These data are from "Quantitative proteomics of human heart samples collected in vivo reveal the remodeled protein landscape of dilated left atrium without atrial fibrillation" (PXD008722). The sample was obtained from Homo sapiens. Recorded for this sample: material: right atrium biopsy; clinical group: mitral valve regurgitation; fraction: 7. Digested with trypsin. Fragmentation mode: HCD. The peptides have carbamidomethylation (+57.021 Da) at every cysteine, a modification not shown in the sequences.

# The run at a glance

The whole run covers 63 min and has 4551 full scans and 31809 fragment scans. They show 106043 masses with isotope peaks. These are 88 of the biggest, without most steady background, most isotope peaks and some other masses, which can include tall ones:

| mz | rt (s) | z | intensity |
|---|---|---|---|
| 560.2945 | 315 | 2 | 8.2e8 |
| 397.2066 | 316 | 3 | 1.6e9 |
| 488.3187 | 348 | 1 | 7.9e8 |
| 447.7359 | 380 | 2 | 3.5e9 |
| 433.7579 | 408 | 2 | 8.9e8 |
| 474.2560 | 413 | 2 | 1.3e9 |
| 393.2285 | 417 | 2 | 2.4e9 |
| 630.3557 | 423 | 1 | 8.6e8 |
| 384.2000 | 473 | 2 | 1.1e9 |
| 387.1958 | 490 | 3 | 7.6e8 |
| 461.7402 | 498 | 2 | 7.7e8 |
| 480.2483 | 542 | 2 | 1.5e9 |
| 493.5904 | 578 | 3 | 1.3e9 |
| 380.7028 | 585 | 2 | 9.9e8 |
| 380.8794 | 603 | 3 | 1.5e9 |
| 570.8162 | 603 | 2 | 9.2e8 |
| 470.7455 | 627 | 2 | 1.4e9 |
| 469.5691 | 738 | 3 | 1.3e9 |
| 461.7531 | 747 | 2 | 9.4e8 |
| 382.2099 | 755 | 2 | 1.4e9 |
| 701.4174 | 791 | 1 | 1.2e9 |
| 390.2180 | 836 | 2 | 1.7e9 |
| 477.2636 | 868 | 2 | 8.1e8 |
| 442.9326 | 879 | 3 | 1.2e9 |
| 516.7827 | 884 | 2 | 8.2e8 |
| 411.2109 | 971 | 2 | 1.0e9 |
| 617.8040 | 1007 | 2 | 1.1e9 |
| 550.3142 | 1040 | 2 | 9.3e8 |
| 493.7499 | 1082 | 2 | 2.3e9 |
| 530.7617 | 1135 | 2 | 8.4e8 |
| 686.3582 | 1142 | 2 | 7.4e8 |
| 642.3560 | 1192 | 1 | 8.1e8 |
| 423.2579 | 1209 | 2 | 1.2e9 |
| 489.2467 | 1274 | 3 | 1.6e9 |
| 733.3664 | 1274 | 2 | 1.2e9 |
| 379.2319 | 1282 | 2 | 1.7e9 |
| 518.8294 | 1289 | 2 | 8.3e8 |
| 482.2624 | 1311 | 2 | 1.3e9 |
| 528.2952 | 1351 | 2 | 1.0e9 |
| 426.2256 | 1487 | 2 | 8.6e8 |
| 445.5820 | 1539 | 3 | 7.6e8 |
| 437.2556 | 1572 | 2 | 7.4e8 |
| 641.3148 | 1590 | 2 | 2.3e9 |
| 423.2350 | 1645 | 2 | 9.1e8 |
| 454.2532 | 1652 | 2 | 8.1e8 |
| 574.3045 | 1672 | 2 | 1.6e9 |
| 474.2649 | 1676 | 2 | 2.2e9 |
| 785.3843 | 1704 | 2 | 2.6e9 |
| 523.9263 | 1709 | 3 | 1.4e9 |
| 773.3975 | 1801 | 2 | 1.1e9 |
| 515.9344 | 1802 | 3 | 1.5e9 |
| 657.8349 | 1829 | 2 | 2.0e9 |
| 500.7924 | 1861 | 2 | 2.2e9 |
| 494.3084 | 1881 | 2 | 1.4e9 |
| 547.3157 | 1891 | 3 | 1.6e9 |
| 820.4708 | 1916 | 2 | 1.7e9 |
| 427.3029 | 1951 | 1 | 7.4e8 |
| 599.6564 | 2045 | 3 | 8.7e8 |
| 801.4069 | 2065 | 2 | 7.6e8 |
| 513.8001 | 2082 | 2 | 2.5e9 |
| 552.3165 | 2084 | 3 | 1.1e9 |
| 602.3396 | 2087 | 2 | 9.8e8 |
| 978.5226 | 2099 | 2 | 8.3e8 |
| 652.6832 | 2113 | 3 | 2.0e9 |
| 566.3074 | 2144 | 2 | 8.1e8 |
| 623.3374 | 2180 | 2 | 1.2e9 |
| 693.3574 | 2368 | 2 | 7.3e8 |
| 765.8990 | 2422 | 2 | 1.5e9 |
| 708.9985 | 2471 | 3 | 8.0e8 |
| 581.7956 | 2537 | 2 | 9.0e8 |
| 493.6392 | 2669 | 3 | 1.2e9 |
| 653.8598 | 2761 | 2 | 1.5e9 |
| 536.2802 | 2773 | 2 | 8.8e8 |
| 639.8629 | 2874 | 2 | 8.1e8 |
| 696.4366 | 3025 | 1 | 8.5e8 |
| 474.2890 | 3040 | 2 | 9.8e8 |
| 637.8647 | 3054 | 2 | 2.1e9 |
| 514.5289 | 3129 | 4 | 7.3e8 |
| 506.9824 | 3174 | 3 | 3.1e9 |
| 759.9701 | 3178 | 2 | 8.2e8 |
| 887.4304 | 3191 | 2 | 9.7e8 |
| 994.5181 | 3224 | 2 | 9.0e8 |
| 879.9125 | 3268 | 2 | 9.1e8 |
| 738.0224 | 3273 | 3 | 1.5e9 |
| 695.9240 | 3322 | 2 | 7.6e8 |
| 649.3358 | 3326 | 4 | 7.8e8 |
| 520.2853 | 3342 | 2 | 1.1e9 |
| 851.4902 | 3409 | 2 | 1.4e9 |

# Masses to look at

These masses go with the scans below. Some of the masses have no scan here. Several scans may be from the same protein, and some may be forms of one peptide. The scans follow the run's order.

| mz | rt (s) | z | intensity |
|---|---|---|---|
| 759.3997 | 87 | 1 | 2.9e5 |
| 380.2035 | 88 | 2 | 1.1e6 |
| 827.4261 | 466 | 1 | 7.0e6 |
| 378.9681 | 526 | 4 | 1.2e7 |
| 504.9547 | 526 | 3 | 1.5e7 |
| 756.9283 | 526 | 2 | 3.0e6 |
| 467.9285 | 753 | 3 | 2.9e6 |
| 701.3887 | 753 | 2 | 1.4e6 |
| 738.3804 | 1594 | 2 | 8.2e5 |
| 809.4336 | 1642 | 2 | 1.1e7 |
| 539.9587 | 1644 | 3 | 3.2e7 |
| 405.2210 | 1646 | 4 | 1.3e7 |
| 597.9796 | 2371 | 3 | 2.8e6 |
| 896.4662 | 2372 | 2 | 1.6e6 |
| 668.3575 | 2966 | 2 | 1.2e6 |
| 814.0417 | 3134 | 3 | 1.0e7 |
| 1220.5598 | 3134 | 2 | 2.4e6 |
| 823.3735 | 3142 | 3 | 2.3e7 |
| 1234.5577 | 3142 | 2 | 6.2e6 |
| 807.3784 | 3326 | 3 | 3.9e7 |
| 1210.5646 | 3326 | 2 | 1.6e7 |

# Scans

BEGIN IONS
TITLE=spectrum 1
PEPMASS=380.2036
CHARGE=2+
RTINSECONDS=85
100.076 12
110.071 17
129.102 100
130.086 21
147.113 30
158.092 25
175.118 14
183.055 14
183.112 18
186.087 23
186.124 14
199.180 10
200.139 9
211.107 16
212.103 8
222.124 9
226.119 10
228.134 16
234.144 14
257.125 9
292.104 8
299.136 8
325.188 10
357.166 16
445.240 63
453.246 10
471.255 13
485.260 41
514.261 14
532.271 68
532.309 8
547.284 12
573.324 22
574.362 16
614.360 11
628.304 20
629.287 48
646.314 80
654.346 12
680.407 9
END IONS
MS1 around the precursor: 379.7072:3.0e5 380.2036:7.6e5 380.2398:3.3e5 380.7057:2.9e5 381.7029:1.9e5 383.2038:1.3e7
Peak identities:
y1-H2O: 129.102
y1-NH3: 130.086
y1: 147.113
a2: 200.139
b2-NH3: 211.107
int. PN: 212.103
b2: 228.134
y2: 234.144
int. NSP: 299.136
y4: 445.240
y5-H2O: 514.261
y5: 532.271
y6-H2O: 628.304
y6-NH3: 629.287
y6: 646.314
Sequence: INSPNSK, probability 99%
Protein: Trifunctional enzyme subunit alpha, mitochondrial (HADHA, P40939)

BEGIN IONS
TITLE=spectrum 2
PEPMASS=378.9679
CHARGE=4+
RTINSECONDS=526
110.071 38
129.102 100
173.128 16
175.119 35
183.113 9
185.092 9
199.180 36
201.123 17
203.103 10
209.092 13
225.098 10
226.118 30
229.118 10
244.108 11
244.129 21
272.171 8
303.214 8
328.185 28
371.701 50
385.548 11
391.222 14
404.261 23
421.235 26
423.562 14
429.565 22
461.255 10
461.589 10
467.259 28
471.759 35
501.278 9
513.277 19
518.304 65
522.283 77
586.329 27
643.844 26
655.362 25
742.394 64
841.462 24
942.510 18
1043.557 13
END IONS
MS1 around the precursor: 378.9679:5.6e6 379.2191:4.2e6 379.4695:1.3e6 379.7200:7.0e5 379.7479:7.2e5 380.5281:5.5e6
Peak identities:
imm. H: 110.071
int. TV-CO: 173.128
y1: 175.119
int. TV-H2O: 183.113
int. TT-H2O: 185.092
a2: 199.180
int. TV: 201.123
int. TT: 203.103
int. SH: 225.098
int. LD: 229.118
int. DK: 244.129
y2: 303.214
y5²⁺: 328.185
y6²⁺: 371.701
y10³⁺: 391.222
y3: 404.261
y7²⁺: 421.235
y11³⁺: 429.565
y12³⁺: 467.259
y8²⁺: 471.759
y4-NH3: 501.278
y9-H2O²⁺: 513.277
y4: 518.304
y9²⁺: 522.283
y10²⁺: 586.329
y11²⁺: 643.844
y5: 655.362
y6: 742.394
y7: 841.462
y8: 942.510
y9: 1043.557
Sequence: LLDKTTVSHNTKR, probability 99%
Protein: NADH-cytochrome b5 reductase 1 (CYB5R1, Q9UHQ9)

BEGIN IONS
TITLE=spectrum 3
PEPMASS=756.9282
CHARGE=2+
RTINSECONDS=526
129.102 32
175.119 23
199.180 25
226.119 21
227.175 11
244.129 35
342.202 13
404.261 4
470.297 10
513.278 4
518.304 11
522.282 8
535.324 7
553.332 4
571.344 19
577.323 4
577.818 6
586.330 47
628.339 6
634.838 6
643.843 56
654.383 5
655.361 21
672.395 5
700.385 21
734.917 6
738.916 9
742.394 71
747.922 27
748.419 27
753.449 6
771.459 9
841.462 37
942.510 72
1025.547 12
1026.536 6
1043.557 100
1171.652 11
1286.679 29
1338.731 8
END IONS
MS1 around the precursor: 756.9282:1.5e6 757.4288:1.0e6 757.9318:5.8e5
The same neutral mass as scan 2, in a different charge state and at about the same time. The peaks in common include that scan's y5, y6, y7, y8, y9, y9²⁺, y10²⁺ and y11²⁺.
Peak identities:
y1: 175.119
a2: 199.180
b2: 227.175
int. DK: 244.129
b3: 342.202
y3: 404.261
b4: 470.297
y9-H2O²⁺: 513.278
y4: 518.304
y9²⁺: 522.282
b5-H2O: 553.332
b5: 571.344
y10-H2O²⁺: 577.323
y10-NH3²⁺: 577.818
y10²⁺: 586.330
y11-H2O²⁺: 634.838
y11²⁺: 643.843
b6-H2O: 654.383
y5: 655.361
b6: 672.395
y12²⁺: 700.385
y6: 742.394
prec-H2O²⁺: 747.922
prec-NH3²⁺: 748.419
b7-H2O: 753.449
b7: 771.459
y7: 841.462
y8: 942.510
y9-H2O: 1025.547
y9-NH3: 1026.536
y9: 1043.557
y10: 1171.652
y11: 1286.679
b12: 1338.731
Sequence: LLDKTTVSHNTKR, probability 99%
Protein: NADH-cytochrome b5 reductase 1 (CYB5R1, Q9UHQ9)

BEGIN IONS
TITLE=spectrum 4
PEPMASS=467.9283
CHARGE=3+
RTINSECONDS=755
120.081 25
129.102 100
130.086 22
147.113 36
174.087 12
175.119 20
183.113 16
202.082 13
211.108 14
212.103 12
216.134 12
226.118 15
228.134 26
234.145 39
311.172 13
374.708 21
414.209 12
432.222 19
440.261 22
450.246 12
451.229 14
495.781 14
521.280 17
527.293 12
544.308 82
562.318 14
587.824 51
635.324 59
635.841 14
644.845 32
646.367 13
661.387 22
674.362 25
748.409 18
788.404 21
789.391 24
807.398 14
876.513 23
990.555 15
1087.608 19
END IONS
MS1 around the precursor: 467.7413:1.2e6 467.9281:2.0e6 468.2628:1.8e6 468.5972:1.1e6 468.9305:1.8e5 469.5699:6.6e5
Against scan 1, this peptide measures about 642.37 Da heavier. Shared peaks include that scan's b2, y1 and y2. Moved by the same mass: scan 1's y4 to 1087.608 (y10 here).
Peak identities:
y1-H2O: 129.102
y1-NH3: 130.086
y1: 147.113
int. NS-CO: 174.087
int. NS: 202.082
b2-NH3: 211.108
int. PN: 212.103
y2-H2O: 216.134
b2: 228.134
y2: 234.145
y9²⁺: 495.781
y10²⁺: 544.308
y5: 562.318
y11²⁺: 587.824
y12-H2O²⁺: 635.841
y12²⁺: 644.845
y6: 661.387
y8: 876.513
y9: 990.555
y10: 1087.608
Sequence: INSPNSKVNTLSK, probability 99%
Protein: Trifunctional enzyme subunit alpha, mitochondrial (HADHA, P40939)

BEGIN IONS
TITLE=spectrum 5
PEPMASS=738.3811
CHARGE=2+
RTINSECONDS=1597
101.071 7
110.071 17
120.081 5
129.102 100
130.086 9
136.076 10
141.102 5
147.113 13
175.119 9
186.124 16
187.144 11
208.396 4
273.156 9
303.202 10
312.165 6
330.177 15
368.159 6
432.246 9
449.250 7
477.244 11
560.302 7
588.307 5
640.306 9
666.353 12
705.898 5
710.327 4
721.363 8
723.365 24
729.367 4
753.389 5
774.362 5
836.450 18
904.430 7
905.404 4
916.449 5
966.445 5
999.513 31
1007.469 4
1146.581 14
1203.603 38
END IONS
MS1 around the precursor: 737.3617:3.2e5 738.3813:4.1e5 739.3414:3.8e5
Peak identities:
imm. Q: 101.071
imm. F: 120.081
y1-H2O: 129.102
y1-NH3: 130.086
imm. Y: 136.076
y1: 147.113
int. GK: 186.124
b3: 273.156
y3: 303.202
b4-H2O: 312.165
b4: 330.177
int. GFY: 368.159
y4: 432.246
a5: 449.250
b5: 477.244
y5: 560.302
b6: 640.306
y11²⁺: 666.353
y6: 723.365
prec-H2O²⁺: 729.367
b7: 753.389
y7: 836.450
b8: 916.449
y8: 999.513
y9: 1146.581
y10: 1203.603
Sequence: SGKGFYIYQEGVK, probability 99%
Protein: Trifunctional enzyme subunit alpha, mitochondrial (HADHA, P40939)

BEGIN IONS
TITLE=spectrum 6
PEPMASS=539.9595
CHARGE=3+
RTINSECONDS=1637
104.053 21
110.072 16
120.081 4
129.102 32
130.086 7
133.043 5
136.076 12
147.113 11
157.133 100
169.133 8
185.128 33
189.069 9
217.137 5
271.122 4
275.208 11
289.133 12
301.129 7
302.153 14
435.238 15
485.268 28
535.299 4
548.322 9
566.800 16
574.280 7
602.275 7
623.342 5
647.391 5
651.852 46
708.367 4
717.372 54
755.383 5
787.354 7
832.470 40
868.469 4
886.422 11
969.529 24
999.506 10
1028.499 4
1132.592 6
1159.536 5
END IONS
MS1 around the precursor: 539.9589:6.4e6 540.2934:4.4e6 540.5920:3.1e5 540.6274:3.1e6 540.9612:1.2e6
Peak identities:
imm. M: 104.053
imm. H: 110.072
y1-H2O: 129.102
y1-NH3: 130.086
imm. C(cam): 133.043
imm. Y: 136.076
y1: 147.113
a2: 157.133
b2: 185.128
int. MG: 189.069
y2: 275.208
int. CK: 289.133
int. YH: 301.129
int. LMG: 302.153
y3: 435.238
y8²⁺: 485.268
y4: 548.322
y9²⁺: 566.800
y10²⁺: 623.342
y5: 647.391
y11²⁺: 651.852
y12²⁺: 717.372
y7: 832.470
y8: 969.529
y9: 1132.592
Sequence: ALMGLYHGQVLCKK, probability 99%
Protein: Trifunctional enzyme subunit alpha, mitochondrial (HADHA, P40939)

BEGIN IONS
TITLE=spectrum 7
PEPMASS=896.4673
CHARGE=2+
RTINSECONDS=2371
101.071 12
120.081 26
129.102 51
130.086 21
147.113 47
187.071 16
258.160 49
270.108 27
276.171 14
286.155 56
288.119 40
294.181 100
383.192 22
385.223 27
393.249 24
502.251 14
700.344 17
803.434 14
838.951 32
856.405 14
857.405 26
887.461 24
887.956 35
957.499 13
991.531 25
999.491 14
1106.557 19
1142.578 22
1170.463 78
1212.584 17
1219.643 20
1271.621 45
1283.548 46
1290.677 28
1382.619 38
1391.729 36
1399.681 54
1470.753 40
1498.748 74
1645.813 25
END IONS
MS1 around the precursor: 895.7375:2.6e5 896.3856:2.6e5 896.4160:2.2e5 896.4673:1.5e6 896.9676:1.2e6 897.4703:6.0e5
Peak identities:
imm. Q: 101.071
imm. F: 120.081
y1-H2O: 129.102
y1-NH3: 130.086
y1: 147.113
b2: 187.071
b3-H2O: 270.108
y2-H2O: 276.171
b3: 288.119
y2: 294.181
b4-H2O: 383.192
y3: 393.249
b5: 502.251
b13²⁺: 700.344
y14²⁺: 803.434
y15²⁺: 838.951
prec-H2O²⁺: 887.461
prec-NH3²⁺: 887.956
b9: 957.499
y8: 991.531
y9: 1106.557
b11: 1142.578
y10: 1219.643
b12: 1271.621
y11: 1290.677
y12: 1391.729
b13: 1399.681
a14: 1470.753
b14: 1498.748
b15: 1645.813
Sequence: DATLTALDRGQQ(deam)QVFK, probability 90%; else DATLTALDRGQQQ(deam)VFK, probability 5%
The fragments leave the site open.
Protein: Trifunctional enzyme subunit alpha, mitochondrial (HADHA, P40939)

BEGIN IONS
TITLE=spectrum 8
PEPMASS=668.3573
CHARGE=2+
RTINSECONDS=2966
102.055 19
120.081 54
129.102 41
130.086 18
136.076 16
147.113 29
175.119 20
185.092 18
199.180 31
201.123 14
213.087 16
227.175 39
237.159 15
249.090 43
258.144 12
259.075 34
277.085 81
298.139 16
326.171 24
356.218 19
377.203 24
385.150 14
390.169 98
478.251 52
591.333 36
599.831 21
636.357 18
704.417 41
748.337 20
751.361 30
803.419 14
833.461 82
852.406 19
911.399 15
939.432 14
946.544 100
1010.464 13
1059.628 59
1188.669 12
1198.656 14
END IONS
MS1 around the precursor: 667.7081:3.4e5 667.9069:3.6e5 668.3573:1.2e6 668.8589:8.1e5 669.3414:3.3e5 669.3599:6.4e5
Peak identities:
imm. E: 102.055
y1-H2O: 129.102
y1-NH3: 130.086
y1: 147.113
int. LL-CO: 199.180
b2-CH4SO: 213.087
int. LL: 227.175
a2: 249.090
y2-H2O: 258.144
b2-H2O: 259.075
b2: 277.085
b3-CH4SO: 326.171
int. Q(deam)LL: 356.218
y3: 377.203
b3: 390.169
y4: 478.251
y5: 591.333
prec-CH4SO²⁺: 636.357
y6: 704.417
y7: 833.461
y8: 946.544
y9: 1059.628
y10: 1188.669
Sequence: M(ox)Q(deam)LLEIITTEK, probability 99%
Protein: Trifunctional enzyme subunit alpha, mitochondrial (HADHA, P40939)

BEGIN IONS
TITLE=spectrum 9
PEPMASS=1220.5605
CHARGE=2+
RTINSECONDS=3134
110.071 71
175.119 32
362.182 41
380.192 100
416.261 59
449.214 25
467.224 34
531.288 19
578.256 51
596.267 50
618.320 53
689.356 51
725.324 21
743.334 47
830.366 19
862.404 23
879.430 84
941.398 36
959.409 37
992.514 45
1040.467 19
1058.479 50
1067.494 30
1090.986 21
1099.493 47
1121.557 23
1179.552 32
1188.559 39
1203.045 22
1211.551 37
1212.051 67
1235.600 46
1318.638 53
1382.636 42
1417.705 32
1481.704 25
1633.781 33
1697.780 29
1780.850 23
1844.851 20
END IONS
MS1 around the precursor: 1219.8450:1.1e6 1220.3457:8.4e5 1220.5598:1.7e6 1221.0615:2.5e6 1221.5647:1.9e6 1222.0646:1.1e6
Peak identities:
imm. H: 110.071
y1: 175.119
b3-H2O: 362.182
b3: 380.192
y3: 416.261
b4-H2O: 449.214
b4: 467.224
y4: 531.288
b5-H2O: 578.256
b5: 596.267
y5: 618.320
y6: 689.356
b6-H2O: 725.324
b6: 743.334
b7: 830.366
y7-NH3: 862.404
y7: 879.430
b8-H2O: 941.398
b8: 959.409
y8: 992.514
b9-H2O: 1040.467
b9: 1058.479
y18-CH4SO²⁺: 1067.494
y18-NH3²⁺: 1090.986
y18²⁺: 1099.493
y9: 1121.557
prec-CH4SO²⁺: 1188.559
prec-H2O²⁺: 1211.551
prec-NH3²⁺: 1212.051
y10: 1235.600
y11-CH4SO: 1318.638
y11: 1382.636
y12-CH4SO: 1417.705
y12: 1481.704
y14-CH4SO: 1633.781
y14: 1697.780
y15-CH4SO: 1780.850
y15: 1844.851
Sequence: ELHSEFSEVM(ox)NEIW(kyn)ASDQIR, probability 90%
Protein: Trifunctional enzyme subunit alpha, mitochondrial (HADHA, P40939)

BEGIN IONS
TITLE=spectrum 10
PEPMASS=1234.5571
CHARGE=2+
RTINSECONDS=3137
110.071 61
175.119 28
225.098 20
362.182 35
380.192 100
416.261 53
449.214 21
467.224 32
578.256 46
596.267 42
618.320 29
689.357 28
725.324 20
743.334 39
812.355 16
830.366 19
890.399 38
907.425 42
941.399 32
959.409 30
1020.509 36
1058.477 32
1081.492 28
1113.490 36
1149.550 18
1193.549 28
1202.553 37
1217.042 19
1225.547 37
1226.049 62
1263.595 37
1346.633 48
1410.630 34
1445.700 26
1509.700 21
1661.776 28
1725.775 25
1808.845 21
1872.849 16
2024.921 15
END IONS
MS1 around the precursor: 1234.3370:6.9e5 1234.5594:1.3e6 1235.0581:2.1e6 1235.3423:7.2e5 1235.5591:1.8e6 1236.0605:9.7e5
Relative to scan 9, the neutral mass is about 27.99 Da heavier. Recurring here: scan 9's b6, b7, b8, b9, y1, y3, y5 and y6. Moved by the same mass: that scan's y7 to 907.425, y8 to 1020.509, y9 to 1149.550, y10 to 1263.595, y11 to 1410.630.
Peak identities:
imm. H: 110.071
y1: 175.119
int. HS: 225.098
b3-H2O: 362.182
b3: 380.192
y3: 416.261
b4-H2O: 449.214
b4: 467.224
b5-H2O: 578.256
b5: 596.267
y5: 618.320
y6: 689.357
b6-H2O: 725.324
b6: 743.334
b7-H2O: 812.355
b7: 830.366
y7-NH3: 890.399
y7: 907.425
b8-H2O: 941.399
b8: 959.409
y8: 1020.509
b9: 1058.477
y18-CH4SO²⁺: 1081.492
y18²⁺: 1113.490
y9: 1149.550
prec-CH4SO²⁺: 1202.553
prec-H2O²⁺: 1225.547
prec-NH3²⁺: 1226.049
y10: 1263.595
y11-CH4SO: 1346.633
y11: 1410.630
y12-CH4SO: 1445.700
y12: 1509.700
y14-CH4SO: 1661.776
y14: 1725.775
y15-CH4SO: 1808.845
y15: 1872.849
y17-CH4SO: 2024.921
Sequence: ELHSEFSEVM(ox)NEIW(diox)ASDQIR, probability 90%
Protein: Trifunctional enzyme subunit alpha, mitochondrial (HADHA, P40939)

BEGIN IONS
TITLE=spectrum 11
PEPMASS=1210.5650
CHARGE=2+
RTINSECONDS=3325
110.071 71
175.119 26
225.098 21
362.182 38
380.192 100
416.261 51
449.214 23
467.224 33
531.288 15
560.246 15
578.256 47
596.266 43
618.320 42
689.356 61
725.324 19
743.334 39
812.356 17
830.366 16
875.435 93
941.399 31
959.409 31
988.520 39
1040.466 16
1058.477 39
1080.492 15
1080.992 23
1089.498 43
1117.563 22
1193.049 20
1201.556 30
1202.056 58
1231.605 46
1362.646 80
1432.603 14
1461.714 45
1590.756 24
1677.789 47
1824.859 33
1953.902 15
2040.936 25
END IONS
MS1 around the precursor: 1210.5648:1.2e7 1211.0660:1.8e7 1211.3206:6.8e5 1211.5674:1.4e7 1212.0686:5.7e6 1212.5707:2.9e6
Against scan 9, this peptide measures about 19.99 Da lighter. Shared peaks include scan 9's b7, b8, b9, y1, y3, y4, y5 and y6. Shifted by that mass, divided by the ion's charge: scan 9's y11 to 1362.646, y12 to 1461.714, y14 to 1677.789, y15 to 1824.859, y18²⁺ to 1089.498.
Peak identities:
imm. H: 110.071
y1: 175.119
int. HS: 225.098
b3-H2O: 362.182
b3: 380.192
y3: 416.261
b4-H2O: 449.214
b4: 467.224
y4: 531.288
b5-H2O: 578.256
b5: 596.266
y5: 618.320
y6: 689.356
b6-H2O: 725.324
b6: 743.334
b7-H2O: 812.356
b7: 830.366
y7: 875.435
b8-H2O: 941.399
b8: 959.409
y8: 988.520
b9-H2O: 1040.466
b9: 1058.477
y18-H2O²⁺: 1080.492
y18-NH3²⁺: 1080.992
y18²⁺: 1089.498
y9: 1117.563
prec-H2O²⁺: 1201.556
prec-NH3²⁺: 1202.056
y10: 1231.605
y11: 1362.646
b12: 1432.603
y12: 1461.714
y13: 1590.756
y14: 1677.789
y15: 1824.859
y16: 1953.902
y17: 2040.936
Sequence: ELHSEFSEVMNEIWASDQIR, probability 99%
Protein: Trifunctional enzyme subunit alpha, mitochondrial (HADHA, P40939)

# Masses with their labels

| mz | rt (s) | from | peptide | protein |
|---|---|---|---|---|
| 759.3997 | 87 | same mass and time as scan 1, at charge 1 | INSPNSK | HADHA |
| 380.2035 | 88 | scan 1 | INSPNSK | HADHA |
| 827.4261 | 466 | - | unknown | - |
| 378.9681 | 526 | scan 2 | LLDKTTVSHNTKR | CYB5R1 |
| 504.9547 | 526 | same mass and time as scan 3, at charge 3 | LLDKTTVSHNTKR | CYB5R1 |
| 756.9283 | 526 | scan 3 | LLDKTTVSHNTKR | CYB5R1 |
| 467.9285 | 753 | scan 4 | INSPNSKVNTLSK | HADHA |
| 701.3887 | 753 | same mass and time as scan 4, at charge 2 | INSPNSKVNTLSK | HADHA |
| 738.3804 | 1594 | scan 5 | SGKGFYIYQEGVK | HADHA |
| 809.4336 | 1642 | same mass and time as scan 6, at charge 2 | ALMGLYHGQVLCKK | HADHA |
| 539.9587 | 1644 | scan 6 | ALMGLYHGQVLCKK | HADHA |
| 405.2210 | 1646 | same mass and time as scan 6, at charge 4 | ALMGLYHGQVLCKK | HADHA |
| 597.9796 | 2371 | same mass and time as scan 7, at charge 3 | DATLTALDRGQQ(deam)QVFK (site uncertain) | HADHA |
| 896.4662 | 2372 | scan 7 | DATLTALDRGQQ(deam)QVFK (site uncertain) | HADHA |
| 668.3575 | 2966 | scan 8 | M(ox)Q(deam)LLEIITTEK | HADHA |
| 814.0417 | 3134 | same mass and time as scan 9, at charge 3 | ELHSEFSEVM(ox)NEIW(kyn)ASDQIR | HADHA |
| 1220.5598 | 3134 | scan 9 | ELHSEFSEVM(ox)NEIW(kyn)ASDQIR | HADHA |
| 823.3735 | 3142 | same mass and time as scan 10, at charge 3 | ELHSEFSEVM(ox)NEIW(diox)ASDQIR | HADHA |
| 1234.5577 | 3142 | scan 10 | ELHSEFSEVM(ox)NEIW(diox)ASDQIR | HADHA |
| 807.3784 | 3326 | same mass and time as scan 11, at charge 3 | ELHSEFSEVMNEIWASDQIR | HADHA |
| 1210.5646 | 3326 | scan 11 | ELHSEFSEVMNEIWASDQIR | HADHA |

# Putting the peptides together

- Scans 1, 4, 5, 6, 7, 8, 9, 10 and 11: 7 peptides of Trifunctional enzyme subunit alpha, mitochondrial (HADHA, P40939). These scans cover residues 54-86, 338-351, 391-406, 506-516 and 632-644 of its 763 residues.